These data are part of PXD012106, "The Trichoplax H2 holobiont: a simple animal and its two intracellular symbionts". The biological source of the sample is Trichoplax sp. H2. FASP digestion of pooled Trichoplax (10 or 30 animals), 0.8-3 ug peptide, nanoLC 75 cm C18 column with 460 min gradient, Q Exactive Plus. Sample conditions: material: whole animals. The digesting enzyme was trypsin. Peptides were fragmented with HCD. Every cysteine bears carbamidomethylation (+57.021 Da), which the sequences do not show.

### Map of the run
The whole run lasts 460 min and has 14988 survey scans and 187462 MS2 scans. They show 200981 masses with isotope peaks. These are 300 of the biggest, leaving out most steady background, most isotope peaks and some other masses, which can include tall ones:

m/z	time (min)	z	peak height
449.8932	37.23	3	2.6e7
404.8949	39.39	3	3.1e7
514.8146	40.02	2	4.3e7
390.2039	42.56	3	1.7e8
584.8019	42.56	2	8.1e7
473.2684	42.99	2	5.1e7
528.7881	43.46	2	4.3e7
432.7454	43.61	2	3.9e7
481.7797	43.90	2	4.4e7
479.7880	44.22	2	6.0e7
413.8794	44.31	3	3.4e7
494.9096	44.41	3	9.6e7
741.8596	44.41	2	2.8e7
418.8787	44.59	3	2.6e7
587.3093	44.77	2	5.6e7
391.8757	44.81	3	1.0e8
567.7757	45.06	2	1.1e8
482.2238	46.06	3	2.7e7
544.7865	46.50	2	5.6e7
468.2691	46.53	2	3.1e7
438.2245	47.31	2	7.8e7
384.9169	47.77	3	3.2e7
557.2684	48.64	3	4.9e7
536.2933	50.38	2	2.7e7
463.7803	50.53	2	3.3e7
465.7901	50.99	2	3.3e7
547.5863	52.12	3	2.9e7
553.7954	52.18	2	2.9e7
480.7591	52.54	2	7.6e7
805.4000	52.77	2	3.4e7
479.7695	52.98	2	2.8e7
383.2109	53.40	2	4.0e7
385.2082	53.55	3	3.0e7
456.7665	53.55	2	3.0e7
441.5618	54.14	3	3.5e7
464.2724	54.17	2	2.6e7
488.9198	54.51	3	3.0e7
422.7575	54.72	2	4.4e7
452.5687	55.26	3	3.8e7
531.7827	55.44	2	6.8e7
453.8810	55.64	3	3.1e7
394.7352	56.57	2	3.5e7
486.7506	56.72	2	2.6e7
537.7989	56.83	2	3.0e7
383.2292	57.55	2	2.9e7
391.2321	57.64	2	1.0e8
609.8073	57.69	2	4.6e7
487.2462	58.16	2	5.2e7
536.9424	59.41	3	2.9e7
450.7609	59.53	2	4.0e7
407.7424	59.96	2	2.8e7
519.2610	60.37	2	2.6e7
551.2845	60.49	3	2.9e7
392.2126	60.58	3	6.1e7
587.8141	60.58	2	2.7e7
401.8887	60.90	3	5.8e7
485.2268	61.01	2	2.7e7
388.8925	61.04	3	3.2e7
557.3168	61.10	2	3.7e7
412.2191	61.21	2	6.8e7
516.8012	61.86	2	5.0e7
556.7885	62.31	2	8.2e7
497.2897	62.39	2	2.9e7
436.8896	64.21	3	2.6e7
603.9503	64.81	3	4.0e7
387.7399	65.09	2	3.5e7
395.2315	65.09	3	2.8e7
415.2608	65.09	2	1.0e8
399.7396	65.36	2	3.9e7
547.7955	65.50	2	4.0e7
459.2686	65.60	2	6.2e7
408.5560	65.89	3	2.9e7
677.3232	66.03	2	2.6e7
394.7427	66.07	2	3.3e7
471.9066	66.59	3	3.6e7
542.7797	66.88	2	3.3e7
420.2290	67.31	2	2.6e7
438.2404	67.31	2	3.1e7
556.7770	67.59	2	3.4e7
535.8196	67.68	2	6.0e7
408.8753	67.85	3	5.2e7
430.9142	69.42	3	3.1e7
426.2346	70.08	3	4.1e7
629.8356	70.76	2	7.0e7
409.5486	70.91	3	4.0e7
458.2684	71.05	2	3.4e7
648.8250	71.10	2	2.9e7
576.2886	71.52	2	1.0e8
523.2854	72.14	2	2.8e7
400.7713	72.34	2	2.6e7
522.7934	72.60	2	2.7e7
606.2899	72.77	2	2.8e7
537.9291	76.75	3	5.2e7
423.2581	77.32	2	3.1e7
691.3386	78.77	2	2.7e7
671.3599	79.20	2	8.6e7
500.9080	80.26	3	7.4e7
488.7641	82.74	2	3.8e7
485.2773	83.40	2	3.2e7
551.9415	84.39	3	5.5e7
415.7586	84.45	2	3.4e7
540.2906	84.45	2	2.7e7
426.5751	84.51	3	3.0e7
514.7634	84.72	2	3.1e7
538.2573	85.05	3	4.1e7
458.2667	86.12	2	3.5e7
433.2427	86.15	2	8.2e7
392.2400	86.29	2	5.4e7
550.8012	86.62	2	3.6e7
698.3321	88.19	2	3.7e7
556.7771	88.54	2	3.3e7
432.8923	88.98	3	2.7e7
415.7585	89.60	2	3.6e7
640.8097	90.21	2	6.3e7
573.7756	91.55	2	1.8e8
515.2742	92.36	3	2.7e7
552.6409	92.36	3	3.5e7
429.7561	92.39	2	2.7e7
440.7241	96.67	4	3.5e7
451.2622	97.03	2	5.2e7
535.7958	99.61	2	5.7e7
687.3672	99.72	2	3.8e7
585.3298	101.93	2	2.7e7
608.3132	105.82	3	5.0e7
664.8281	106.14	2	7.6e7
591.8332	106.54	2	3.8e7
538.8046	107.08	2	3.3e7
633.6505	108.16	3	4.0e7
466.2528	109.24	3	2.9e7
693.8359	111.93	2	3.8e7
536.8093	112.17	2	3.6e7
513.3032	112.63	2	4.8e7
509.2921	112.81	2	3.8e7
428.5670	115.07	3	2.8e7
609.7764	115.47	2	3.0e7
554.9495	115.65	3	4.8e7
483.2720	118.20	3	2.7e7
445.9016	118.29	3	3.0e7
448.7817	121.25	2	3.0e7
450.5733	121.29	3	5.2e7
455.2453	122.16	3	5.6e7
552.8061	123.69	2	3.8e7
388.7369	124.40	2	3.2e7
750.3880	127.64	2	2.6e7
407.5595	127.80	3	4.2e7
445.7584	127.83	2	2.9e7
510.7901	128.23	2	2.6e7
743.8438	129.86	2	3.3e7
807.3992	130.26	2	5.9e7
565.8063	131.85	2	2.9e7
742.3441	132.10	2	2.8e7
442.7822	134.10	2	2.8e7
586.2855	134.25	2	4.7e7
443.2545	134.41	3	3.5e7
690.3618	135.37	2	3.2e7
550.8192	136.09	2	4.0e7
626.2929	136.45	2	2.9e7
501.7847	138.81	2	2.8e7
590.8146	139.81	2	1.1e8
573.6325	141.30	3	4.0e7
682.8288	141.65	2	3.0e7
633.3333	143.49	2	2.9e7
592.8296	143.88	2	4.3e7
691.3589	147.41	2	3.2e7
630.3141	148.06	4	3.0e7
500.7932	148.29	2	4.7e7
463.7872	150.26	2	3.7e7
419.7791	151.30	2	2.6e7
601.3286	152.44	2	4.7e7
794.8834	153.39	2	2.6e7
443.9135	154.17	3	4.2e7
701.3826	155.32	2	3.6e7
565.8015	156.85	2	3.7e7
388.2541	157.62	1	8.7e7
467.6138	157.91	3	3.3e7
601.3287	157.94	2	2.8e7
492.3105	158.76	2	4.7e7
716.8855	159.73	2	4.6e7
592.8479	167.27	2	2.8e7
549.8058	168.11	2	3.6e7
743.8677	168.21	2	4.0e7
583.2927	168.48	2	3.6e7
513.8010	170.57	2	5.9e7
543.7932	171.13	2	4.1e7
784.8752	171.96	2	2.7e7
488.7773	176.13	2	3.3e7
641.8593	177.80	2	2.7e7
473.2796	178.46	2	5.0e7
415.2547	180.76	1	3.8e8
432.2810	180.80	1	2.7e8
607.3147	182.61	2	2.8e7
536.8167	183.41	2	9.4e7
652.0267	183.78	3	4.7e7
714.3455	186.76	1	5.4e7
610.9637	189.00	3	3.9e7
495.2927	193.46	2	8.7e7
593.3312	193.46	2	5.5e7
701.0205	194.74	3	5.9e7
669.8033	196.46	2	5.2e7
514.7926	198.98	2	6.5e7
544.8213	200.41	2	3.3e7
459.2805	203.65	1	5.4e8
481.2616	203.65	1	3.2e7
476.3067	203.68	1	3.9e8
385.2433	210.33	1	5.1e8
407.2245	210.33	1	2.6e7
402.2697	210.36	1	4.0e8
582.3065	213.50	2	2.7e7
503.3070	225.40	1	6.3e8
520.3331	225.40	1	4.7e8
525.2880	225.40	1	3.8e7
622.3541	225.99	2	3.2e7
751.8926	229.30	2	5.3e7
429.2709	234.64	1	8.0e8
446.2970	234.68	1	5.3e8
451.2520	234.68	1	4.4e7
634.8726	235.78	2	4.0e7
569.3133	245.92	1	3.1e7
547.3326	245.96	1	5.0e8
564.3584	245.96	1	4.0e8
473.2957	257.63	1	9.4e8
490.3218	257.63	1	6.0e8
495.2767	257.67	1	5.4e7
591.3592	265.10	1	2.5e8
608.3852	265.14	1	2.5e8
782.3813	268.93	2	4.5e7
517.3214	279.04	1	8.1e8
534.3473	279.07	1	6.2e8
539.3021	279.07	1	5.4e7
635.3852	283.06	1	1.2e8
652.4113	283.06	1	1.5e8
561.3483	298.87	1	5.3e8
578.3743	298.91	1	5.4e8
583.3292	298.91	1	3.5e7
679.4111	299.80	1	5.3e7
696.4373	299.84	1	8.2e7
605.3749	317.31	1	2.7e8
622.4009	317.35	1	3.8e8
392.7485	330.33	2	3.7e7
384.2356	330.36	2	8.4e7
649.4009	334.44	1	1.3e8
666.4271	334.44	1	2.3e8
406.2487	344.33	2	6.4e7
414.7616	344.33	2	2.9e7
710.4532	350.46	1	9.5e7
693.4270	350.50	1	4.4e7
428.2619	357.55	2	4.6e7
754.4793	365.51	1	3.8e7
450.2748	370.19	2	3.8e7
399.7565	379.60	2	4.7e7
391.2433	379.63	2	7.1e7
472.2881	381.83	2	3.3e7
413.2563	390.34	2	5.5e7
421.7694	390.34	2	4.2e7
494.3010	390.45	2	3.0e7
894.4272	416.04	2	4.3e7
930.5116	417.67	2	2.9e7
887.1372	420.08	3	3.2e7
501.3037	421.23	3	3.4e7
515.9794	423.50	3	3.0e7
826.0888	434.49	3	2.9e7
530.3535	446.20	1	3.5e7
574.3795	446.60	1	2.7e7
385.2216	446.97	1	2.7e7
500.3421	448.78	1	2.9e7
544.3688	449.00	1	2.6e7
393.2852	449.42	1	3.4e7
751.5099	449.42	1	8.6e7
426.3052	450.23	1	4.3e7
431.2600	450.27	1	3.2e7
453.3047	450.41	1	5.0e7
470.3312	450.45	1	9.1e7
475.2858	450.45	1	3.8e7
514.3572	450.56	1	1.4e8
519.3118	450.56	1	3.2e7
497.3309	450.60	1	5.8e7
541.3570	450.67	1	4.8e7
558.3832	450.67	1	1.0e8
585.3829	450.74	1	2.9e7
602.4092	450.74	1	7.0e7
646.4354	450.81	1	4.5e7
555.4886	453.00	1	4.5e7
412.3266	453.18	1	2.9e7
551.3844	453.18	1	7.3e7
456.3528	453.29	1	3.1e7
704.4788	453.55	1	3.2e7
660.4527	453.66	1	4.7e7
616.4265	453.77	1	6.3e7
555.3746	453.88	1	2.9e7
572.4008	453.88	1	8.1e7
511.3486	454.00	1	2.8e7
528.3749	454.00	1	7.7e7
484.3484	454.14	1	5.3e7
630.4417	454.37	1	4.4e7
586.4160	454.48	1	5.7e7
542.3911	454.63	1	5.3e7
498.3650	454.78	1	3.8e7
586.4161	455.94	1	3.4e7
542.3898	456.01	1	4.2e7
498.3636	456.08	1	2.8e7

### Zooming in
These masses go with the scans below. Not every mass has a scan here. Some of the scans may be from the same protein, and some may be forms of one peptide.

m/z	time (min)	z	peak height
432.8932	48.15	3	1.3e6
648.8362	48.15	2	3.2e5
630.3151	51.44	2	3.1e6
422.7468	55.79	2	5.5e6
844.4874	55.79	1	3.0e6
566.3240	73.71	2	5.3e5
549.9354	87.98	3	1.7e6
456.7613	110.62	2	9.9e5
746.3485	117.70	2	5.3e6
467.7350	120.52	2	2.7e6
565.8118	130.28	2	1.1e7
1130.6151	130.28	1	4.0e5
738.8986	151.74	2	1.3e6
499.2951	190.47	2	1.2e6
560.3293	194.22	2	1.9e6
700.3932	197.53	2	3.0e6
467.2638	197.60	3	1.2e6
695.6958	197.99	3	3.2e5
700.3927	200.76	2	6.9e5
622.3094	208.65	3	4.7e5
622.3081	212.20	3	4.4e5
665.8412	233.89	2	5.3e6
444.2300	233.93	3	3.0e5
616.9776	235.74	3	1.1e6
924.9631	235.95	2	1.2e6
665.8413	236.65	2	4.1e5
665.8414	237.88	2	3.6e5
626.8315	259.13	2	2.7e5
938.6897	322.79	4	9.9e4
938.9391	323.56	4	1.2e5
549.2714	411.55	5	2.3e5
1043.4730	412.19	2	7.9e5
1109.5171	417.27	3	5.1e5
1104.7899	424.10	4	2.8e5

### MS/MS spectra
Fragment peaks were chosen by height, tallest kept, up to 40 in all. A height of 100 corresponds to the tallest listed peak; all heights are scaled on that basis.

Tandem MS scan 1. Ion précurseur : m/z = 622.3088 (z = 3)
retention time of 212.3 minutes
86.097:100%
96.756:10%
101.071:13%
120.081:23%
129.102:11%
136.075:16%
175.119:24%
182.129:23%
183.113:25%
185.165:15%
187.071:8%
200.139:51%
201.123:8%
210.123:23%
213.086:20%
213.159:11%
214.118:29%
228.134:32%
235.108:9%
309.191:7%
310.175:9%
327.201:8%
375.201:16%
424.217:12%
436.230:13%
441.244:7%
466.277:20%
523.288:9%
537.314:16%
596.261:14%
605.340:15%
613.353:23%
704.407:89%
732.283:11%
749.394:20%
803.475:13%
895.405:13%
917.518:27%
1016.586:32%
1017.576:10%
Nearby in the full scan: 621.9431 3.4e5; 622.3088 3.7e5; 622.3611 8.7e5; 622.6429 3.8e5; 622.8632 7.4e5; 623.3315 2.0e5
Peptide: ASIPM(ox)VDTGDIPDAPPPR (confidence 60%)
Protein: V-type proton ATPase subunit a (TRIADDRAFT_63669, B3RPL7, Trichoplax adhaerens), if the peptide is right
Peak labels:
immonium L/I	86.097
y1	175.119
y4	466.277
y7	749.394
y5	537.314
y7^2	375.201
Probable second peptide in the scan: QVVNVPSFVVR (2+, m/z 622.36): b2 228.134, b3 327.201, b4 441.244, y6 704.407, y7 803.475, y8 917.518, y9 1016.586

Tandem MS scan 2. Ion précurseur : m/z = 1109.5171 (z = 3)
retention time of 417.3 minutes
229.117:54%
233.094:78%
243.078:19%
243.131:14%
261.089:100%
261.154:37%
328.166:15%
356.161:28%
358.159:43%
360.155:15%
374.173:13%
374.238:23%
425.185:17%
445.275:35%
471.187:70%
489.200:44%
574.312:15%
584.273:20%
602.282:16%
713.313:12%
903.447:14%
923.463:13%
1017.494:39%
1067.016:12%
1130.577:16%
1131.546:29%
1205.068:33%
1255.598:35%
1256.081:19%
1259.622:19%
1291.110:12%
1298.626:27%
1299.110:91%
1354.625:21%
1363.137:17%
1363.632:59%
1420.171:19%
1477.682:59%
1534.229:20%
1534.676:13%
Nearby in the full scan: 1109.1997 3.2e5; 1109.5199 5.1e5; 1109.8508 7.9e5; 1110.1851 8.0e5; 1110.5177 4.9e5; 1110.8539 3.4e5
Peptide: EMIDLESTFEQLENEMKEINSNQEALNK (confidence 99%)
Protein: V-type proton ATPase subunit a (TRIADDRAFT_63669, B3RPL7, Trichoplax adhaerens)
Peak labels:
b2	261.089
a2	233.094
b4-H2O	471.187
ID internal	229.117
b4	489.200
DLE internal	358.159
y9	1017.494
y2	261.154
y4	445.275
b3-H2O	356.161
y22^2	1298.626
y3	374.238
y23-NH3^2	1354.625
b5-H2O	584.273
b21^2	1256.081
y11	1259.622
b2-H2O	243.078
y23^2	1363.137
b5	602.282
y10	1130.577
y5	574.312
MID internal	360.155
y8	903.447
LE internal	243.131
b3	374.173
b6-H2O	713.313

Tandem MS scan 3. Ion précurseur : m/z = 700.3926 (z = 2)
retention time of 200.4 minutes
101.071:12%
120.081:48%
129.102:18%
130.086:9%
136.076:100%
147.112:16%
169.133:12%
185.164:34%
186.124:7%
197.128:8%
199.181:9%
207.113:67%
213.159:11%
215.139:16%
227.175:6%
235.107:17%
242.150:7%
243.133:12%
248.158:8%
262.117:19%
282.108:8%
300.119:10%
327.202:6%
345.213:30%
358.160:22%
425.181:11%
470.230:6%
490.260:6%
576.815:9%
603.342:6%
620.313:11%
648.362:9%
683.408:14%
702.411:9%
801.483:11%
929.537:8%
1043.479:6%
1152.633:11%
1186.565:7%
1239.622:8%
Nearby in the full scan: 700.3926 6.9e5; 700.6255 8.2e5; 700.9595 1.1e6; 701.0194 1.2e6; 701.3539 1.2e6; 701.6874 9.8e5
Peptide: IEDLQVVLNQTK (confidence 99%)
Protein: V-type proton ATPase subunit a (TRIADDRAFT_63669, B3RPL7, Trichoplax adhaerens)
Peak labels:
b3	358.160
y1-H2O	129.102
a2	215.139
y1	147.112
b2	243.133
immonium Q	101.071
y7	801.483
b10	1152.633
y1-NH3	130.086
y6	702.411
y8	929.537
y2	248.158
y4	490.260
y5	603.342
QVV internal	327.202

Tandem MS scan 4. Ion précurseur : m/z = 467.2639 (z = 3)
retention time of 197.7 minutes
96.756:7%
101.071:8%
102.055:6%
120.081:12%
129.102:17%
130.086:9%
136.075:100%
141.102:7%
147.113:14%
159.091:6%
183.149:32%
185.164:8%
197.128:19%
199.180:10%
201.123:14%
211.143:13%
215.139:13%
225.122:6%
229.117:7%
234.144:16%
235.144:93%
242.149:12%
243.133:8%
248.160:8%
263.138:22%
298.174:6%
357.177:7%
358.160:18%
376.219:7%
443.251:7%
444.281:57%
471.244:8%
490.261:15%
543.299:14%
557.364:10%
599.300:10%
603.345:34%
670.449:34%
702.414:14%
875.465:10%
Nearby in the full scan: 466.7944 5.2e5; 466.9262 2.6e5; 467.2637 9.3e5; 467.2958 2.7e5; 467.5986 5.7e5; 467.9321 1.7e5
Same neutral mass as scan 3, in a different charge state, but 3 min earlier. The peaks in common include scan 3's b2, b3, y1, y2, y4, y5 and y6.
Peptide: IEDLQVVLNQTK (confidence 99%)
Protein: V-type proton ATPase subunit a (TRIADDRAFT_63669, B3RPL7, Trichoplax adhaerens)
Peak labels:
y5	603.345
b3	358.160
y1-H2O	129.102
y4	490.261
y1	147.113
y6	702.414
a2	215.139
b5	599.300
y1-NH3	130.086
immonium Q	101.071
y2	248.160
b2	243.133
b4	471.244
a4	443.251
DLQ internal	357.177
y3	376.219
immonium E	102.055
b2-H2O	225.122

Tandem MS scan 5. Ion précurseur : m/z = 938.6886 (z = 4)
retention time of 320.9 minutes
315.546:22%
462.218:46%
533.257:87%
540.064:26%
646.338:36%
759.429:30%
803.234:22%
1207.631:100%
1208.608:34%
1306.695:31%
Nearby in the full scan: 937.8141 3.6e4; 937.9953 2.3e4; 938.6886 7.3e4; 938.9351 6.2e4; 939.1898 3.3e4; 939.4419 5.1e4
Peptide: KTQTFFDEVENNQITADQPNNDDQQALLAEEGK isolated at M+1 (confidence 35%)
Protein: V-type proton ATPase subunit a (TRIADDRAFT_63669, B3RPL7, Trichoplax adhaerens), if the peptide is right
Peak labels:
y5	533.257
y4	462.218
y6	646.338
y7	759.429

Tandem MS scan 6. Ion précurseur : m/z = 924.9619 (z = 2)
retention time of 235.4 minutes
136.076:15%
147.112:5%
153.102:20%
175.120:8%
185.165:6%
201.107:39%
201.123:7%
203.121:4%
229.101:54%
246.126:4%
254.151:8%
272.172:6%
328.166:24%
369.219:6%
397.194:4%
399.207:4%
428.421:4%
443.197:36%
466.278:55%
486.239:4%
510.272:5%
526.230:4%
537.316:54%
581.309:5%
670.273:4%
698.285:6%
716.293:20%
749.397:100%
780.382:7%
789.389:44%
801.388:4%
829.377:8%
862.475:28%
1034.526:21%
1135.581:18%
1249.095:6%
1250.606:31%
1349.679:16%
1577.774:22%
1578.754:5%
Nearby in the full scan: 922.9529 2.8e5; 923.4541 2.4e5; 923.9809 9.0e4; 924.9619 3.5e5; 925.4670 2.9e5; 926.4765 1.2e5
Peptide: ASIPMVDTGDIPDAPPPR (confidence 99%)
Protein: V-type proton ATPase subunit a (TRIADDRAFT_63669, B3RPL7, Trichoplax adhaerens)
Peak labels:
y7	749.397
y4	466.278
PM internal	229.101
y5	537.316
y15^2	789.389
PM-CO internal	201.107
PMVD internal	443.197
y12	1250.606
y8	862.475
b16	1577.774
y10	1034.526
y11	1135.581
y13	1349.679
b3-H2O	254.151
y1	175.120
y15-H2O^2	780.382
SI internal	201.123
b4	369.219
y2	272.172
b6-H2O	581.309

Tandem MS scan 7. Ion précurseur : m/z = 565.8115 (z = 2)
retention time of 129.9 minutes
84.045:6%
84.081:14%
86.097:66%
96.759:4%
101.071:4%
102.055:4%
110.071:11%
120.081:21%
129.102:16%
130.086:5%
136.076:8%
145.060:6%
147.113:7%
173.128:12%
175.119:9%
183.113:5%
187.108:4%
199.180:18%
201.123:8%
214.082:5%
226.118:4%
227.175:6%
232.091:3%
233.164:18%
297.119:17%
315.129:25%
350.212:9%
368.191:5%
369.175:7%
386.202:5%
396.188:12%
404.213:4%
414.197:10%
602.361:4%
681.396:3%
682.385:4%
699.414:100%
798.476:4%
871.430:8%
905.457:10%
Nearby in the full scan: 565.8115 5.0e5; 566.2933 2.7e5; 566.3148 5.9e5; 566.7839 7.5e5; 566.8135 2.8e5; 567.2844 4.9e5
Peptide: SGSTVPSILNR (confidence 99%)
Protein: V-type proton ATPase subunit a (TRIADDRAFT_63669, B3RPL7, Trichoplax adhaerens)
Peak labels:
y6	699.414
immonium L/I	86.097
b4-H2O	315.129
IL-CO internal	199.180
TV-CO internal	173.128
b5-H2O	414.197
y6^2	350.212
y1	175.119
TV internal	201.123
b2	145.060
IL internal	227.175
TV-H2O internal	183.113
b3-H2O	214.082
y6-NH3	682.385
y7	798.476
y5	602.361
b3	232.091

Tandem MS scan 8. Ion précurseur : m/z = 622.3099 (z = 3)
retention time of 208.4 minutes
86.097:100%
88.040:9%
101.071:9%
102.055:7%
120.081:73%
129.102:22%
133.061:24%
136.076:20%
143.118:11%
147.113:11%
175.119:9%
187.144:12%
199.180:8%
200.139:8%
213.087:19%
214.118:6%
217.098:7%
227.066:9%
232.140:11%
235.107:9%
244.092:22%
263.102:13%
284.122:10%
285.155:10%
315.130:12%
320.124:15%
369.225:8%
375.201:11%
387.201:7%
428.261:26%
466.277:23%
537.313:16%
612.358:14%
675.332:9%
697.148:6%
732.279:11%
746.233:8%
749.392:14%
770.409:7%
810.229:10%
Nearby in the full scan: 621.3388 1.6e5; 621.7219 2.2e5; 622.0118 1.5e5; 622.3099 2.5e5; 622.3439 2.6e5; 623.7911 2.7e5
Relative to scan 6, this peptide measures about 16.00 Da heavier. Shared peaks include that scan's y1, y4, y5 and y7.
Peptide: ASIPM(ox)VDTGDIPDAPPPR (confidence 90%)
Protein: V-type proton ATPase subunit a (TRIADDRAFT_63669, B3RPL7, Trichoplax adhaerens)
Peak labels:
immonium L/I	86.097
y4	466.277
y5	537.313
y7	749.392
y7^2	375.201
PDA internal	284.122
immonium D	88.040
y1	175.119
y13^2	675.332
y3	369.225

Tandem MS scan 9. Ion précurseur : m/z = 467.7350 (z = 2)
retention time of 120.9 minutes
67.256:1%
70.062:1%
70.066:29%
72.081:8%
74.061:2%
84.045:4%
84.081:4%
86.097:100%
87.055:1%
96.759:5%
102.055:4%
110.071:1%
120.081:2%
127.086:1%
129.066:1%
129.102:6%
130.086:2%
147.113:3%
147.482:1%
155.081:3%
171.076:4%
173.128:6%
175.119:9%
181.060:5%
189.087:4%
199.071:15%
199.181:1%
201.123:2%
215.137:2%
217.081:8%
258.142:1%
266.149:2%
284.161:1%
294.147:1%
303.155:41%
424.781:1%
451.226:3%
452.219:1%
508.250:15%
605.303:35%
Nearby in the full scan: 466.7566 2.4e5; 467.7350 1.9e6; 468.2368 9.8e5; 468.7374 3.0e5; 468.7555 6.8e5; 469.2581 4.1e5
Peptide: ESLPGFER (confidence 75%)
Protein: V-type proton ATPase subunit a (TRIADDRAFT_63669, B3RPL7, Trichoplax adhaerens), if the peptide is right
Peak labels:
immonium L/I	86.097
y5^2	303.155
y5	605.303
immonium P	70.066
b2-H2O	199.071
y4	508.250
y1	175.119
b2	217.081
SL-CO internal	173.128
a1	102.055
immonium E-H2O	84.045
a2	189.087
PG internal	155.081
y3	451.226
immonium F	120.081
SL internal	201.123
PG-CO internal	127.086
y5-H2O^2	294.147

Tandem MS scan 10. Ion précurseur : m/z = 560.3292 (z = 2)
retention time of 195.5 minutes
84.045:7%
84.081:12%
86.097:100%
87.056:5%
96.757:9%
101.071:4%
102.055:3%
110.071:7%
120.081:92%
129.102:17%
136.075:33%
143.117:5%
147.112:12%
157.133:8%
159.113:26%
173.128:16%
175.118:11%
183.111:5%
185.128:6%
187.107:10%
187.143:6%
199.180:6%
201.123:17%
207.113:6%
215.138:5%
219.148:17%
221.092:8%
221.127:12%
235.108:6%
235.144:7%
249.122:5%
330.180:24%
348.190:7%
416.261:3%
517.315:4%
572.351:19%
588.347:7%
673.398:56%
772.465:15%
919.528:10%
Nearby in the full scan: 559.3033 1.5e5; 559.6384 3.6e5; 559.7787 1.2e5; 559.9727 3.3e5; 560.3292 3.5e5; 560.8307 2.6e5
Peptide: LSFVTGVIQR (confidence 99%)
Protein: V-type proton ATPase subunit a (TRIADDRAFT_63669, B3RPL7, Trichoplax adhaerens)
Peak labels:
immonium L/I	86.097
immonium F	120.081
y6	673.398
b3-H2O	330.180
y5	572.351
b2	201.123
a2	173.128
y7	772.465
y1	175.118
y8	919.528
immonium Q-NH3	84.045
b3	348.190
SF internal	235.108
SF-CO internal	207.113
b2-H2O	183.111
immonium Q	101.071
y3	416.261

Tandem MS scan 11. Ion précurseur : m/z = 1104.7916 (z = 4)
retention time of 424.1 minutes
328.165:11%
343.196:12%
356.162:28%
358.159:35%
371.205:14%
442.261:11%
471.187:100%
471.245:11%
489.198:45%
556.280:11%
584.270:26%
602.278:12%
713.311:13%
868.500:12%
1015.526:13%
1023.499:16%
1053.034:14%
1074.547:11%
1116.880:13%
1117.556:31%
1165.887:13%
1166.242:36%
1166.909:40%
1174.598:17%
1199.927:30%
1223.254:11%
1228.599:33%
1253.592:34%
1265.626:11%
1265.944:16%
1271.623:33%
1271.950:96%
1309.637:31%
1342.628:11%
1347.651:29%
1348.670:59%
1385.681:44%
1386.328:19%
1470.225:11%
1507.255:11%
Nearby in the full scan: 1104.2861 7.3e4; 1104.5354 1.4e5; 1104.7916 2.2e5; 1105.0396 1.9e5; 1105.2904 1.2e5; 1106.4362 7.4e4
Peptide: EMIDLESTFEQLENEMKEINSNQEALNKNFLELTELK isolated at M+2 (confidence 55%)
Protein: V-type proton ATPase subunit a (TRIADDRAFT_63669, B3RPL7, Trichoplax adhaerens), if the peptide is right
Peak labels:
b4-H2O	471.187
y32^3 isotope	1271.950
b4	489.198
DLE internal	358.159
y31^3	1228.599
y32^3	1271.623
y34^3	1347.651
b3-H2O	356.162
b5-H2O	584.270
y18^2	1053.034
b6-H2O	713.311
y28^3	1116.880
b5	602.278
b34^3	1342.628
IDLE internal	471.245

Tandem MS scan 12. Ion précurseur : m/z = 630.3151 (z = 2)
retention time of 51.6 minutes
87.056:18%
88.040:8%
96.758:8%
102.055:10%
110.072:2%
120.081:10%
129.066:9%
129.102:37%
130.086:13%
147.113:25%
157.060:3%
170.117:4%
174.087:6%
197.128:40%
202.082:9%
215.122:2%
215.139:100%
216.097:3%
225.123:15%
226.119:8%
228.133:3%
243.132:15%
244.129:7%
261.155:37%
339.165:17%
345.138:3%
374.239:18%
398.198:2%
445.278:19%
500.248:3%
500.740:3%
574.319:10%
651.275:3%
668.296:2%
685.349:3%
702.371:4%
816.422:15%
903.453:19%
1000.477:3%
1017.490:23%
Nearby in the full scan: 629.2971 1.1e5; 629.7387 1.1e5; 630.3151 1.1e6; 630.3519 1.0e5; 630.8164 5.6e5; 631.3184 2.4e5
Against scan 2, this peptide measures about 2066.91 Da lighter. Recurring here: that scan's y2, y3, y4, y5, y8 and y9.
Peptide: EINSNQEALNK (confidence 99%)
Protein: V-type proton ATPase subunit a (TRIADDRAFT_63669, B3RPL7, Trichoplax adhaerens)
Peak labels:
a2	215.139
y2	261.155
y1-H2O	129.102
y1	147.113
y9	1017.490
y8	903.453
y4	445.278
immonium N	87.056
y3	374.239
b3-H2O	339.165
b2-H2O	225.123
y7	816.422
b2	243.132
y1-NH3	130.086
y5	574.319
a1	102.055
NS internal	202.082
y2-NH3	244.129
NS-CO internal	174.087
y6	702.371
y9-NH3^2	500.740
y6-NH3	685.349
y9-NH3	1000.477
y9-H2O^2	500.248
IN internal	228.133
b6-H2O	668.296

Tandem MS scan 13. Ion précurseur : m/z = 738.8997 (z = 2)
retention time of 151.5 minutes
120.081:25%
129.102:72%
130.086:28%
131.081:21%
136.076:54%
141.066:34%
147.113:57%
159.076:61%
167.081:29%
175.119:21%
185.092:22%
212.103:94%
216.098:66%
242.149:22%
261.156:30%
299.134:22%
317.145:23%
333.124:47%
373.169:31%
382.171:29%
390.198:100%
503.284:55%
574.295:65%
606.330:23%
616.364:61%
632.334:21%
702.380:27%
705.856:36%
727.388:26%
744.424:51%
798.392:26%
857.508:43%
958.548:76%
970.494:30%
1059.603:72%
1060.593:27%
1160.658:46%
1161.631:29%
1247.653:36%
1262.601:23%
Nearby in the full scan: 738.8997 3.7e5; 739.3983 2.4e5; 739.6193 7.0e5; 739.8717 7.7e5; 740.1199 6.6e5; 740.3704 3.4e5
Peptide: ASASTTTLQLINEK (confidence 99%)
Protein: C2 domain-containing protein (TRIADDRAFT_62253, B3SD96, Trichoplax adhaerens)
Peak labels:
y3	390.198
b3-H2O	212.103
y8	958.548
y9	1059.603
y1-H2O	129.102
b2	159.076
y5	616.364
y1	147.113
y4	503.284
y6	744.424
y10	1160.658
y7	857.508
b2-H2O	141.066
y3-NH3	373.169
y1-NH3	130.086
b4	317.145
b4-H2O	299.134
LQ internal	242.149
a2	131.081

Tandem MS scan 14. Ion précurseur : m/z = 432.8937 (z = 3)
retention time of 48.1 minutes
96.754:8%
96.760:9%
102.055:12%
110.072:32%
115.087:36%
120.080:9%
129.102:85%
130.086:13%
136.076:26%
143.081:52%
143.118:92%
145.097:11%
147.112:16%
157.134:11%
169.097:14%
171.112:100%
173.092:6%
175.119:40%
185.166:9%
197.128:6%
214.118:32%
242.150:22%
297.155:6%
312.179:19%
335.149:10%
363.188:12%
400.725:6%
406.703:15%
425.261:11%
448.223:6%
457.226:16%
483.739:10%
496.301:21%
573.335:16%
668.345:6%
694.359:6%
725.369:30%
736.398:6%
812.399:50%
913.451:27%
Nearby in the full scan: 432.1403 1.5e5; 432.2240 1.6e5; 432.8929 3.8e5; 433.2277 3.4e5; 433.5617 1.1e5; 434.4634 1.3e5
Peptide: VAAAATSGGDAIHR (confidence 99%)
Protein: Uncharacterized protein (TRIADDRAFT_32291, B3SAD1, Trichoplax adhaerens)
Peak labels:
b2	171.112
a2	143.118
AA internal	143.081
y8	812.399
y1	175.119
AA-CO internal	115.087
immonium H	110.072
AAA internal	214.118
y7	725.369
y9	913.451
b3	242.150
y4	496.301
y2	312.179
y9^2	457.226
y8^2	406.703
y7^2	363.188
y3	425.261
AT-CO internal	145.097
y10-H2O^2	483.739
AT internal	173.092
y6	668.345
y5-H2O^2	297.155
y9-H2O^2	448.223

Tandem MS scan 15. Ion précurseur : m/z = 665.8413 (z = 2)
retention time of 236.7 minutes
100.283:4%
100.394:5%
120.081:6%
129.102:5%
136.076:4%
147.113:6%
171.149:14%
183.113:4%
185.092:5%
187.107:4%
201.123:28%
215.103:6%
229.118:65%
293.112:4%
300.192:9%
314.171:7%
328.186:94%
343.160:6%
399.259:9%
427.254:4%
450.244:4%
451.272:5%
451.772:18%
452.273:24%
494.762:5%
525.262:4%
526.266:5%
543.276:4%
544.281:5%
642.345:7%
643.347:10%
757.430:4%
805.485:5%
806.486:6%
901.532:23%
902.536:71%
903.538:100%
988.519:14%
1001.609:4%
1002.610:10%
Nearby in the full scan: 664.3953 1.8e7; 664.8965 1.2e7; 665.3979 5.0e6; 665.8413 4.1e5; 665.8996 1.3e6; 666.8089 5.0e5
Peptide: DLNPDVNIFQR (confidence 90%)
Protein: V-type proton ATPase subunit a (TRIADDRAFT_63669, B3RPL7, Trichoplax adhaerens)
Peak labels:
b2	229.118
a2	201.123
y8	988.519
immonium F	120.081
b3	343.160
y8^2	494.762
y9-NH3^2	543.276
y3	450.244

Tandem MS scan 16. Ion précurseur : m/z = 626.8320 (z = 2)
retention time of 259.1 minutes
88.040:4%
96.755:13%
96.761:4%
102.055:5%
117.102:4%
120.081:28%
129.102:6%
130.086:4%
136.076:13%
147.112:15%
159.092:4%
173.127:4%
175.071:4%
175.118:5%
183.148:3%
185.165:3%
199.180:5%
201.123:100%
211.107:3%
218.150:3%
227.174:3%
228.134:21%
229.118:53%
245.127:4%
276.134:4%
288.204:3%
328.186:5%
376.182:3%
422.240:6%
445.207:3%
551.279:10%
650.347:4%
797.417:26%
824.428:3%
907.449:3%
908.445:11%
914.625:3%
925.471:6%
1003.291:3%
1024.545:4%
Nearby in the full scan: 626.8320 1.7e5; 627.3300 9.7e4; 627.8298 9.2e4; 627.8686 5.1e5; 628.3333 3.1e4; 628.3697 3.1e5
Peptide: DIVQFVEFQK (confidence 99%)
Protein: C2 domain-containing protein (TRIADDRAFT_62253, B3SD96, Trichoplax adhaerens)
Peak labels:
a2	201.123
b2	229.118
immonium F	120.081
y6	797.417
VQ internal	228.134
y1	147.112
y7-NH3	908.445
y4	551.279
y1-H2O	129.102
y3	422.240
y7	925.471
b3	328.186
immonium E	102.055
QF internal	276.134
y5	650.347
y8	1024.545
y1-NH3	130.086
a1	88.040
b2-H2O	211.107

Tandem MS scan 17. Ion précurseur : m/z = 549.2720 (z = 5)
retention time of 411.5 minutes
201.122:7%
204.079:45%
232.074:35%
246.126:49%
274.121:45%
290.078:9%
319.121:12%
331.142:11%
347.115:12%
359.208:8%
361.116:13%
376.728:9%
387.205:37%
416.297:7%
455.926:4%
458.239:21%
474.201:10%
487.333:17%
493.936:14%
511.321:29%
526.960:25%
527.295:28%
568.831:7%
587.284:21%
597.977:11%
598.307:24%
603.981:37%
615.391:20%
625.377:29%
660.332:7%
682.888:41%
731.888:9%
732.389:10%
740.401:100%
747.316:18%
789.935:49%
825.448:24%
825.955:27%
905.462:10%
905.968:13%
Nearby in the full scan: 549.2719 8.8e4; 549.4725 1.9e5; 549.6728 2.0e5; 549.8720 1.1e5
Peptide: CLIAECWCAVDDLDRIHQALKR (confidence 99%)
Protein: V-type proton ATPase subunit a (TRIADDRAFT_63669, B3RPL7, Trichoplax adhaerens)
Peak labels:
y12^2	740.401
a2	246.126
y13^2	789.935
b2	274.121
CA-CO internal	204.079
y11^2	682.888
b3	387.205
y15^3	603.981
CA internal	232.074
y10^2	625.377
y8^2	511.321
y13^3 isotope	527.295
y14^2 isotope	825.955
y13^3	526.960
y14^2	825.448
b5	587.284
b4	458.239
y5	615.391
b6	747.316
y4	487.333
y12^3	493.936
AEC internal	361.116
y15^2 isotope	905.968
CW internal	347.115
CW-CO internal	319.121
CAV internal	331.142
IAEC internal	474.201
y12-NH3^2 isotope	732.389
y15^2	905.462
y12-NH3^2	731.888
EC internal	290.078
y6^2	376.728
a3	359.208
y9^2	568.831
y3	416.297

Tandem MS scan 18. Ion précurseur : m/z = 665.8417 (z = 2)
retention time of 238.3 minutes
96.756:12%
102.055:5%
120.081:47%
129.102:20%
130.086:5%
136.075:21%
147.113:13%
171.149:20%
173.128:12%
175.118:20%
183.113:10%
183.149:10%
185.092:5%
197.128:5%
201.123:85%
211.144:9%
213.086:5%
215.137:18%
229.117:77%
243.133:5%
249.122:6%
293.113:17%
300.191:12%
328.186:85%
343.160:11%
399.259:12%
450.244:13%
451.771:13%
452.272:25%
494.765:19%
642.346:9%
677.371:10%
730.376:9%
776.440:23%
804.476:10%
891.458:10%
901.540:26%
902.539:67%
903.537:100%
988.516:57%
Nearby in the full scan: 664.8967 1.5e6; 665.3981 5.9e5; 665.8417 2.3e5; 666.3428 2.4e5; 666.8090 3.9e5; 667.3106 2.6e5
The same precursor as scan 15, but 2 min later. Recurring here: scan 15's b2, b3, y3, y8 and y8^2.
Peptide: DLNPDVNIFQR (confidence 99%)
Protein: V-type proton ATPase subunit a (TRIADDRAFT_63669, B3RPL7, Trichoplax adhaerens)
Peak labels:
a2	201.123
b2	229.117
y8	988.516
immonium F	120.081
y6	776.440
y1	175.118
y8^2	494.765
y3	450.244
b3	343.160
y7	891.458
y5	677.371

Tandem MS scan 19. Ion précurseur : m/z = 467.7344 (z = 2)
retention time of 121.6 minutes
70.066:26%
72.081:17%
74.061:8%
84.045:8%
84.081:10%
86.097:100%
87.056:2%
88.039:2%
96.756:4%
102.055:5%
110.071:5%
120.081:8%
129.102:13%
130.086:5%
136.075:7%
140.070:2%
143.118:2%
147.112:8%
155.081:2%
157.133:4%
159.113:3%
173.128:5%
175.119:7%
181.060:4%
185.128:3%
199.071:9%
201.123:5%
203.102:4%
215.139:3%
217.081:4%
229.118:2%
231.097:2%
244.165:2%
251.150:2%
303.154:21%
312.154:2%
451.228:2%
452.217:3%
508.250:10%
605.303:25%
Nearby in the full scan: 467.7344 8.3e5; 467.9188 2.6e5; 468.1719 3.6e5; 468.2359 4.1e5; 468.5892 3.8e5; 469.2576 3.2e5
Peptide: ESLPGFER (confidence 85%)
Protein: V-type proton ATPase subunit a (TRIADDRAFT_63669, B3RPL7, Trichoplax adhaerens)
Peak labels:
immonium L/I	86.097
immonium P	70.066
y5	605.303
y5^2	303.154
y4	508.250
b2-H2O	199.071
immonium E-H2O	84.045
immonium F	120.081
y1	175.119
a1	102.055
SL internal	201.123
SL-CO internal	173.128
b2	217.081
y3	451.228
b3-H2O	312.154
PG internal	155.081

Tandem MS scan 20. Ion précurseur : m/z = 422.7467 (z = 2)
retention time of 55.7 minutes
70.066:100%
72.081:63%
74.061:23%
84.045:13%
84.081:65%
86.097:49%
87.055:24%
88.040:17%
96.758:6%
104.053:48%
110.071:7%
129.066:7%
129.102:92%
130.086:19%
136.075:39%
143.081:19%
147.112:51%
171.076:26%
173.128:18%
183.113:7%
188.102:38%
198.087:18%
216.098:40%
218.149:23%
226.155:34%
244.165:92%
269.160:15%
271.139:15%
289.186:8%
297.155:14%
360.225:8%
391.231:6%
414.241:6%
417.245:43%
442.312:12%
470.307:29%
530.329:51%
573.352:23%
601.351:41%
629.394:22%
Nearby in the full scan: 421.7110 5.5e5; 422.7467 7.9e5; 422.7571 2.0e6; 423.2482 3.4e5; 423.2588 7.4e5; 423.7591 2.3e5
Peptide: NTVLGAAAK (confidence 99%)
Protein: V-type proton ATPase subunit a (TRIADDRAFT_63669, B3RPL7, Trichoplax adhaerens)
Peak labels:
y1-H2O	129.102
immonium K-NH3	84.081
immonium V	72.081
y1	147.112
y6	530.329
immonium L/I	86.097
y5	417.245
b2	216.098
a2	188.102
a1	87.055
immonium T	74.061
y2	218.149
y7	629.394
y1-NH3	130.086
b2-H2O	198.087
GAAA internal	271.139
b3-H2O	297.155
y4	360.225
y3	289.186

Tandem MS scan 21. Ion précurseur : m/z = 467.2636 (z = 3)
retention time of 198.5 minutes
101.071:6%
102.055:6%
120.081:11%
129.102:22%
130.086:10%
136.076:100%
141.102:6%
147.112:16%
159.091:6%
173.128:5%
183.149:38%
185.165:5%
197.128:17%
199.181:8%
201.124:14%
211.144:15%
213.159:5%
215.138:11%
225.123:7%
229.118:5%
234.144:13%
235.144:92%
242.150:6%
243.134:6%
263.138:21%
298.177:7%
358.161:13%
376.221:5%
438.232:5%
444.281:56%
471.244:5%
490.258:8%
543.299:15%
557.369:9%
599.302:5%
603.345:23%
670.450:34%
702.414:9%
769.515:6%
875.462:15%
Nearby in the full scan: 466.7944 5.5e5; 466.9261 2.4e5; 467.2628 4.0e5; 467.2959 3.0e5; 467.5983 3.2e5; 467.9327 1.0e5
Same precursor as scan 4. Recurring here: scan 4's b3, b4, b5, y1, y3, y4, y5 and y6.
Peptide: IEDLQVVLNQTK (confidence 99%)
Protein: V-type proton ATPase subunit a (TRIADDRAFT_63669, B3RPL7, Trichoplax adhaerens)
Peak labels:
y5	603.345
y1-H2O	129.102
y1	147.112
b3	358.161
a2	215.138
y1-NH3	130.086
y6	702.414
y4	490.258
b2-H2O	225.123
immonium E	102.055
b2	243.134
immonium Q	101.071
y3	376.221
b4	471.244
b5	599.302
Probable second peptide in the scan: YVLLPLSK (2+, m/z 466.79): y2 234.144, b2 263.138, y4 444.281, y5 557.369, y6 670.450, y7 769.515

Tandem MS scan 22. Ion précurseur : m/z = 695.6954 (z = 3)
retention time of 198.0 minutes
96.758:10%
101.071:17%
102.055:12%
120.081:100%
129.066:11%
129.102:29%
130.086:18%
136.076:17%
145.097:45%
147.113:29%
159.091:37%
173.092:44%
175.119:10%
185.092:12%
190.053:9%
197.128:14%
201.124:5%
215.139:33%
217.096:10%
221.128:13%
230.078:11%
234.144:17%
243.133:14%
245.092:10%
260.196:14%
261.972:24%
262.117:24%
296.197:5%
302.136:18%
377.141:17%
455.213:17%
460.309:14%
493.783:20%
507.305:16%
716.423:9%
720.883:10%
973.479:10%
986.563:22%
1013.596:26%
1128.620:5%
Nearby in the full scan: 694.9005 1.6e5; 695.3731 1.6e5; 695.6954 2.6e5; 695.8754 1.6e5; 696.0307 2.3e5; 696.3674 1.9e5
Peptide: TAEIETPLEDPRTGDSIIK (confidence 90%)
Protein: V-type proton ATPase subunit a (TRIADDRAFT_63669, B3RPL7, Trichoplax adhaerens)
Peak labels:
a2	145.097
b2	173.092
y1-H2O	129.102
y1	147.113
y9	986.563
y9^2	493.783
y1-NH3	130.086
b3	302.136
PLED internal	455.213
y4	460.309
y2	260.196
immonium E	102.055
y13^2	720.883

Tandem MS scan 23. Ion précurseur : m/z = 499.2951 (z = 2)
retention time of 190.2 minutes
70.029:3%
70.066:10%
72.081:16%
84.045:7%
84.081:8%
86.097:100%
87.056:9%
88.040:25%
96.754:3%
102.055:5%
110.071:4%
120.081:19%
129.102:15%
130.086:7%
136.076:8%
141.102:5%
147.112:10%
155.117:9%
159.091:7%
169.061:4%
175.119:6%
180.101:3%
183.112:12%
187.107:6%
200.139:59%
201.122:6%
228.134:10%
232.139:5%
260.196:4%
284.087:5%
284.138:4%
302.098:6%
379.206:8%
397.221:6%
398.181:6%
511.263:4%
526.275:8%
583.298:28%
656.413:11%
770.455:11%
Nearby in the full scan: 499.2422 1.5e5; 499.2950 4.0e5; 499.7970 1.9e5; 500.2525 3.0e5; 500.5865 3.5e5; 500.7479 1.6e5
Peptide: NINPWIIK (confidence 98%)
Protein: V-type proton ATPase subunit a (TRIADDRAFT_63669, B3RPL7, Trichoplax adhaerens)
Peak labels:
immonium L/I	86.097
a2	200.139
y1-H2O	129.102
y5	656.413
y6	770.455
immonium P	70.066
b2	228.134
y1	147.112
a1	87.056
immonium K-NH3	84.081
immonium W	159.091
y1-NH3	130.086
NPW internal	398.181
PWI internal	397.221
INPW internal	511.263
PW internal	284.138
y2	260.196
Probable second peptide in the scan: EGDLGFFGR (2+, m/z 499.24): y1 175.119, y2 232.139, b3 302.098, y3 379.206, y4 526.275, y5 583.298

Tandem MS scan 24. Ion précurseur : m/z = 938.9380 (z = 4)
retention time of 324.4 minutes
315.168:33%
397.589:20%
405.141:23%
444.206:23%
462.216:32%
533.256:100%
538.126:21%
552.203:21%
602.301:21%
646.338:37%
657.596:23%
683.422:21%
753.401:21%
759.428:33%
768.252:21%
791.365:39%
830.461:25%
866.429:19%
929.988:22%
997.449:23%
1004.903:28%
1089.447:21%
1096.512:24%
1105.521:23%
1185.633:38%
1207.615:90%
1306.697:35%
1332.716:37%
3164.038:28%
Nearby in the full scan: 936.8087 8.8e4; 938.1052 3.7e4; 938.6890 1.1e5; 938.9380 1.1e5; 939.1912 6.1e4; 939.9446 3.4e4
Peptide: KTQTFFDEVENNQITADQPNNDDQQALLAEEGK isolated at M+2 (confidence 25%) or KTQTFFDEVENNQITADQPNN(deam)DDQQALLAEEGK isolated at M+1 (confidence 25%) or KTQTFFDEVENNQITADQPN(deam)NDDQQALLAEEGK isolated at M+1 (confidence 20%) or KTQTFFDEVENNQITADQ(deam)PNNDDQQALLAEEGK isolated at M+1 (confidence 5%)
Protein: V-type proton ATPase subunit a (TRIADDRAFT_63669, B3RPL7, Trichoplax adhaerens), if the peptide is right
Peak labels (best match):
y5	533.256
b13^2	791.365
y6	646.338
y3-H2O	315.168
y7	759.428
y4	462.216
y8	830.461
b9	1096.512
y4-H2O	444.206
b8	997.449
b6	753.401

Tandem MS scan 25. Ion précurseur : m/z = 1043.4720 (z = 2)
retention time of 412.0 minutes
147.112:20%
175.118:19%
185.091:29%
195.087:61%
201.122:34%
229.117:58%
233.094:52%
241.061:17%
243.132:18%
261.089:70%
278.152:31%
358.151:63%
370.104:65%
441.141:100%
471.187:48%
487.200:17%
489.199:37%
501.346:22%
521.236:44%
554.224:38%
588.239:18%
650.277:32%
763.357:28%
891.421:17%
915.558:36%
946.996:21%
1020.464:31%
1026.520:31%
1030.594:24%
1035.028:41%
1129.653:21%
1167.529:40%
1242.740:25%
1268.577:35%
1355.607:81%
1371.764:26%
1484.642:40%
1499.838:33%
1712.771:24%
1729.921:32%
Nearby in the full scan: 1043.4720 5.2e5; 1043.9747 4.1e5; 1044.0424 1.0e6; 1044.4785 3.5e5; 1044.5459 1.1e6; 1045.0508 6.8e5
Peptide: EMIDLESTFEQLENEMK (confidence 99%)
Protein: V-type proton ATPase subunit a (TRIADDRAFT_63669, B3RPL7, Trichoplax adhaerens)
Peak labels:
y11	1355.607
b2	261.089
ID internal	229.117
a2	233.094
b4-H2O	471.187
y4	521.236
y9	1167.529
y12	1484.642
b4	489.199
y10	1268.577
ID-CO internal	201.122
y5	650.277
y2	278.152
y8	1020.464
y6	763.357
y14	1712.771
y1	147.112
LE internal	243.132
y7	891.421
Probable second peptide in the scan: GHYTEGAELVDSVLDVVRK (2+, m/z 1044.04): b2 195.087, b3 358.151, y4 501.346, b5 588.239, y8 915.558, y10 1129.653, y11 1242.740, y14 1499.838, y16 1729.921

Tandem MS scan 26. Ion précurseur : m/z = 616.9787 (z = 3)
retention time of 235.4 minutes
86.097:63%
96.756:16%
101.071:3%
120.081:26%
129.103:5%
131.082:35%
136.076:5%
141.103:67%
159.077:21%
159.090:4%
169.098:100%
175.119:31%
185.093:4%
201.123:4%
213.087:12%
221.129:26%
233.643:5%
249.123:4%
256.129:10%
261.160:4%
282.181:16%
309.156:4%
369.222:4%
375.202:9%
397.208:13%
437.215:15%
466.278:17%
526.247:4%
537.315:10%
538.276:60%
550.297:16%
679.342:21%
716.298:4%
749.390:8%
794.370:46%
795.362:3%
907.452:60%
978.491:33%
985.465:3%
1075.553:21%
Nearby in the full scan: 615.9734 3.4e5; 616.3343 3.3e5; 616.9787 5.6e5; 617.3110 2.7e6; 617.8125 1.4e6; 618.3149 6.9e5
The same neutral mass as scan 6, at another charge and at about the same time. The peaks in common include scan 6's y1, y4, y5 and y7.
Peptide: ASIPMVDTGDIPDAPPPR (confidence 90%)
Protein: V-type proton ATPase subunit a (TRIADDRAFT_63669, B3RPL7, Trichoplax adhaerens)
Peak labels:
immonium L/I	86.097
a2	131.082
y1	175.119
b2	159.077
y4	466.278
IPDA internal	397.208
y5	537.315
y7^2	375.202
y7	749.390
y4^2	233.643
y3	369.222
Probable second peptide in the scan: SAPALDELFDR (2+, m/z 617.31): b3 256.129, y3 437.215, y4 550.297, y5 679.342, y6 794.370, y7 907.452, y8 978.491

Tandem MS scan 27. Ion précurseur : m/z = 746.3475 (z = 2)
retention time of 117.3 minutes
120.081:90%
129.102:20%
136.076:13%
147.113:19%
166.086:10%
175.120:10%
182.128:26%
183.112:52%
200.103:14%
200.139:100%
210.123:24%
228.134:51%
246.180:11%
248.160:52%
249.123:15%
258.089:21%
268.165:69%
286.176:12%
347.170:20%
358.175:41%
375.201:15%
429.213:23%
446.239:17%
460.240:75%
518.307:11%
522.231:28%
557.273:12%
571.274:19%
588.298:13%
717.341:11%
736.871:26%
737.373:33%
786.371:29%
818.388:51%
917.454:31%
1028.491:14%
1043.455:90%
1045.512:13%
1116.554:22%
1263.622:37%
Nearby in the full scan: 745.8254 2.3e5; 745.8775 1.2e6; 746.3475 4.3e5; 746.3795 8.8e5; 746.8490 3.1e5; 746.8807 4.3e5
Peptide: ATLYPCPENAAER (confidence 99%)
Protein: V-type proton ATPase subunit a (TRIADDRAFT_63669, B3RPL7, Trichoplax adhaerens)
Peak labels:
y9	1043.455
b3-H2O	268.165
y3-NH3	358.175
y7	786.371
y9^2	522.231
y4-NH3	429.213
y4	446.239
y3	375.201
immonium Y	136.076
b3	286.176
y1	175.120
Probable second peptide in the scan: QVFAQVTEQPDTK (2+, m/z 745.88): y1 147.113, b2 228.134, y2 248.160, y4 460.240, y5 588.298, y6 717.341, y7 818.388, y8 917.454, y9 1045.512, y10 1116.554, y11 1263.622

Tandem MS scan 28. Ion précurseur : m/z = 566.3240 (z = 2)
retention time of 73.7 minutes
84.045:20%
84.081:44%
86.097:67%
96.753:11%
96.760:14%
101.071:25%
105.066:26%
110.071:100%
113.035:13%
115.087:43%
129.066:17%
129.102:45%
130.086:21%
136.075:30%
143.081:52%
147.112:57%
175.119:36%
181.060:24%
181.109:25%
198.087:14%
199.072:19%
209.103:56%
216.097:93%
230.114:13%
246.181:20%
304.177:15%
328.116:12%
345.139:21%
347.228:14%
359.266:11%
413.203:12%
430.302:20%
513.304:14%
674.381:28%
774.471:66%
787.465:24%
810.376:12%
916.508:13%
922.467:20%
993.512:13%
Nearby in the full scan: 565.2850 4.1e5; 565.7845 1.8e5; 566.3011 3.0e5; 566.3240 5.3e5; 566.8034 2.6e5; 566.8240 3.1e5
Peptide: AASQGSTVALVK (confidence 99%)
Protein: Uncharacterized protein (TRIADDRAFT_32291, B3SAD1, Trichoplax adhaerens)
Peak labels:
immonium L/I	86.097
y8	774.471
y1	147.112
b2	143.081
y1-H2O	129.102
immonium K-NH3	84.081
a2	115.087
immonium Q	101.071
y1-NH3	130.086
immonium Q-NH3	84.045
y4	430.302
y2	246.181
b3	230.114
y3	359.266

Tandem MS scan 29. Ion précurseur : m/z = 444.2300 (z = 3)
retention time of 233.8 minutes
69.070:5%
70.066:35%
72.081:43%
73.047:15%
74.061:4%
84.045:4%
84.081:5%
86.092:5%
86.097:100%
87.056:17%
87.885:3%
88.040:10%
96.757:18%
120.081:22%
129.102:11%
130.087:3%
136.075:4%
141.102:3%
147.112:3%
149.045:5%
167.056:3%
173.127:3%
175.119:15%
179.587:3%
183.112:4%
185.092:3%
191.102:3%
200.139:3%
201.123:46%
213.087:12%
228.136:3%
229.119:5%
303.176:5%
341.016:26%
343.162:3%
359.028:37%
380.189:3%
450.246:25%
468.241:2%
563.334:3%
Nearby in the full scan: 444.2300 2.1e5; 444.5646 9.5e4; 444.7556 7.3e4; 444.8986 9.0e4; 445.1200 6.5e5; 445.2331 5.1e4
Same neutral mass as scan 15, at another charge, but 3 min earlier. Recurring here: scan 15's b2, b3 and y3.
Peptide: DLNPDVNIFQR (confidence 95%)
Protein: V-type proton ATPase subunit a (TRIADDRAFT_63669, B3RPL7, Trichoplax adhaerens)
Peak labels:
immonium L/I	86.097
a2	201.123
immonium V	72.081
immonium P	70.066
y3	450.246
immonium F	120.081
immonium N	87.056
y1	175.119
PD internal	213.087
a1	88.040
b2	229.119
y2	303.176
immonium Q-NH3	84.045
LN-CO internal	200.139
PD-CO internal	185.092
y4	563.334
LN internal	228.136
b3	343.162

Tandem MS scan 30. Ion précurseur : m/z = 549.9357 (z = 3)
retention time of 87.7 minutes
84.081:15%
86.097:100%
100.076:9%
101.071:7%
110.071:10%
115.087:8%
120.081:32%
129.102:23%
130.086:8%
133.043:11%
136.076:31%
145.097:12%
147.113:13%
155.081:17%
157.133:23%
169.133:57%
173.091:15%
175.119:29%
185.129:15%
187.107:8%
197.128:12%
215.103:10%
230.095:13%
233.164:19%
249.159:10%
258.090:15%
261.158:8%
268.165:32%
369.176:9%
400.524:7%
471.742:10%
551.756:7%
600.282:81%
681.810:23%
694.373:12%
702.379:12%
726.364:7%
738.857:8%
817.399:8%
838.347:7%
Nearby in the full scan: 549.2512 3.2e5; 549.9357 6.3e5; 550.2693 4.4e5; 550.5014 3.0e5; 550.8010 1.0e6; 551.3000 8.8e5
Peptide: ATLYPCPENAAERR (confidence 90%)
Protein: V-type proton ATPase subunit a (TRIADDRAFT_63669, B3RPL7, Trichoplax adhaerens)
Peak labels:
immonium L/I	86.097
y10^2	600.282
b3-H2O	268.165
immonium Y	136.076
y1	175.119
y11^2	681.810
b2-H2O	155.081
PC internal	258.090
b2	173.091
PC-CO internal	230.095
a2	145.097
immonium C(cam)	133.043
y8^2	471.742
y9^2	551.756

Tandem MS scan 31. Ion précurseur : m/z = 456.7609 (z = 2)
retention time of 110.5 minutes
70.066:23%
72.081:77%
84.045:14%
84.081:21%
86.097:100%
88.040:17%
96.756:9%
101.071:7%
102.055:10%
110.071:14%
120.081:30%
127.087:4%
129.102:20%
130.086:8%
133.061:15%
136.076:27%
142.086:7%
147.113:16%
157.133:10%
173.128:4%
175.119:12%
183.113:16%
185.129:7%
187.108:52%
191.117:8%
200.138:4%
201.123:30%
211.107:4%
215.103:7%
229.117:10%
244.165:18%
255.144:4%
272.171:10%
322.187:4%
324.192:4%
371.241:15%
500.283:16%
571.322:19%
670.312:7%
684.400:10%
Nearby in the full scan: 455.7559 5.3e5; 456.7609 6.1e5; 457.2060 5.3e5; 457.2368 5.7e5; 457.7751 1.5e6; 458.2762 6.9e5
Peptide: EVLAEVPR (confidence 99%)
Protein: C2 domain-containing protein (TRIADDRAFT_62253, B3SD96, Trichoplax adhaerens)
Peak labels:
immonium L/I	86.097
immonium V	72.081
a2	201.123
immonium P	70.066
y5	571.322
y4	500.283
y3	371.241
immonium E-H2O	84.045
y1	175.119
y6	684.400
y2	272.171
a1	102.055
LA-CO internal	157.133
b2	229.117
LA internal	185.129
b2-H2O	211.107
b3-H2O	324.192
y2-NH3	255.144

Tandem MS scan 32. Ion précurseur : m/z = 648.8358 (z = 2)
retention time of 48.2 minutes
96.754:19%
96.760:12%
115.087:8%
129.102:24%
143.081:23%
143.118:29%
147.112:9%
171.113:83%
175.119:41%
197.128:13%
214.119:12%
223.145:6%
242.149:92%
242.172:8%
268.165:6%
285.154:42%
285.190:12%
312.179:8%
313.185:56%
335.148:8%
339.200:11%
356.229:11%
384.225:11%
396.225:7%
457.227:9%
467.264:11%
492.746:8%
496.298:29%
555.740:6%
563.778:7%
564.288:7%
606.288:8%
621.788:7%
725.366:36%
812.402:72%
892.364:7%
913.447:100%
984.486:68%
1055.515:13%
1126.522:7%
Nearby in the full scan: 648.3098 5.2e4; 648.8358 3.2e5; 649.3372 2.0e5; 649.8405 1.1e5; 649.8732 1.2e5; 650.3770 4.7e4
The same neutral mass as scan 14, at another charge and at about the same time. Recurring here: scan 14's b3, y1, y2, y4, y7, y8, y9 and y9^2.
Peptide: VAAAATSGGDAIHR (confidence 99%)
Protein: Uncharacterized protein (TRIADDRAFT_32291, B3SAD1, Trichoplax adhaerens)
Peak labels:
y9	913.447
b3	242.149
b2	171.113
y8	812.402
y10	984.486
b4	313.185
AAAA internal	285.154
y1	175.119
y7	725.366
a2	143.118
y4	496.298
AA internal	143.081
y11	1055.515
AAA internal	214.119
a4	285.190
b6-H2O	467.264
b5	384.225
a5	356.229
y9^2	457.227
y2	312.179
AA-CO internal	115.087
y10^2	492.746
y12^2	563.778

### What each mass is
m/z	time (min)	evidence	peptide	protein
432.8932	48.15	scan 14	VAAAATSGGDAIHR	Uncharacterized protein (B3SAD1)
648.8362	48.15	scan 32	VAAAATSGGDAIHR	Uncharacterized protein (B3SAD1)
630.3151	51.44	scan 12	EINSNQEALNK	V-type proton ATPase subunit a (B3RPL7)
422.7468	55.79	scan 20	NTVLGAAAK	V-type proton ATPase subunit a (B3RPL7)
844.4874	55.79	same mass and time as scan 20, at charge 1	NTVLGAAAK	V-type proton ATPase subunit a (B3RPL7)
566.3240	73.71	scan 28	AASQGSTVALVK	Uncharacterized protein (B3SAD1)
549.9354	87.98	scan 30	ATLYPCPENAAERR	V-type proton ATPase subunit a (B3RPL7)
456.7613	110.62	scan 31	EVLAEVPR	C2 domain-containing protein (B3SD96)
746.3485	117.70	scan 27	ATLYPCPENAAER	V-type proton ATPase subunit a (B3RPL7)
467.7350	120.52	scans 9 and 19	ESLPGFER	V-type proton ATPase subunit a (B3RPL7)
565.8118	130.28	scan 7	SGSTVPSILNR	V-type proton ATPase subunit a (B3RPL7)
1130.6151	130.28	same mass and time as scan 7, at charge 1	SGSTVPSILNR	V-type proton ATPase subunit a (B3RPL7)
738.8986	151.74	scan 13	ASASTTTLQLINEK	C2 domain-containing protein (B3SD96)
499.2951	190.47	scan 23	NINPWIIK	V-type proton ATPase subunit a (B3RPL7)
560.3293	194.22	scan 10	LSFVTGVIQR	V-type proton ATPase subunit a (B3RPL7)
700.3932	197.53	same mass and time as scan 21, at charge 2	IEDLQVVLNQTK	V-type proton ATPase subunit a (B3RPL7)
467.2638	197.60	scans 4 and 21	IEDLQVVLNQTK	V-type proton ATPase subunit a (B3RPL7)
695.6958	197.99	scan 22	TAEIETPLEDPRTGDSIIK	V-type proton ATPase subunit a (B3RPL7)
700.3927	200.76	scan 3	IEDLQVVLNQTK	V-type proton ATPase subunit a (B3RPL7)
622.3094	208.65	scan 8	ASIPM(ox)VDTGDIPDAPPPR	V-type proton ATPase subunit a (B3RPL7)
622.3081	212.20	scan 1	ASIPM(ox)VDTGDIPDAPPPR (uncertain)	V-type proton ATPase subunit a (B3RPL7), if the peptide is right
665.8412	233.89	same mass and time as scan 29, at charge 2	DLNPDVNIFQR	V-type proton ATPase subunit a (B3RPL7)
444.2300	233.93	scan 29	DLNPDVNIFQR	V-type proton ATPase subunit a (B3RPL7)
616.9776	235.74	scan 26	ASIPMVDTGDIPDAPPPR	V-type proton ATPase subunit a (B3RPL7)
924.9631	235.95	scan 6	ASIPMVDTGDIPDAPPPR	V-type proton ATPase subunit a (B3RPL7)
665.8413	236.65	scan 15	DLNPDVNIFQR	V-type proton ATPase subunit a (B3RPL7)
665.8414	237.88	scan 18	DLNPDVNIFQR	V-type proton ATPase subunit a (B3RPL7)
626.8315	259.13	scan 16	DIVQFVEFQK	C2 domain-containing protein (B3SD96)
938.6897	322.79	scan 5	KTQTFFDEVENNQITADQPNNDDQQALLAEEGK isolated at M+1 (only a guess)	V-type proton ATPase subunit a (B3RPL7), if the peptide is right
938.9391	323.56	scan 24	KTQTFFDEVENNQITADQPNNDDQQALLAEEGK isolated at M+2 (only a guess)	V-type proton ATPase subunit a (B3RPL7), if the peptide is right
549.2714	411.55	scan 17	CLIAECWCAVDDLDRIHQALKR	V-type proton ATPase subunit a (B3RPL7)
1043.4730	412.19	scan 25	EMIDLESTFEQLENEMK	V-type proton ATPase subunit a (B3RPL7)
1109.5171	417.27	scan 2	EMIDLESTFEQLENEMKEINSNQEALNK	V-type proton ATPase subunit a (B3RPL7)
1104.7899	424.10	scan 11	EMIDLESTFEQLENEMKEINSNQEALNKNFLELTELK isolated at M+2 (uncertain)	V-type proton ATPase subunit a (B3RPL7), if the peptide is right

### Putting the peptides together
- Scans 2, 3, 4, 6, 7, 8, 10, 12, 15, 17, 18, 19, 20, 21, 22, 23, 25, 26, 27, 29 and 30: 15 peptides of V-type proton ATPase subunit a (TRIADDRAFT_63669, B3RPL7, Trichoplax adhaerens). These scans cover residues 39-49, 75-120, 174-191, 205-223, 248-261, 271-282, 286-302, 324-345 and 350-360 of its 836 residues. Scans 1, 5, 9, 11 and 24 may belong here too.
- Scans 13, 16 and 31: 3 peptides of C2 domain-containing protein (TRIADDRAFT_62253, B3SD96, Trichoplax adhaerens). These scans cover residues 128-141, 382-391 and 409-416 of its 433 residues.
- Scans 14, 28 and 32: 2 peptides of Uncharacterized protein (TRIADDRAFT_32291, B3SAD1, Trichoplax adhaerens). These scans cover residues 97-110 and 400-411 of its 543 residues.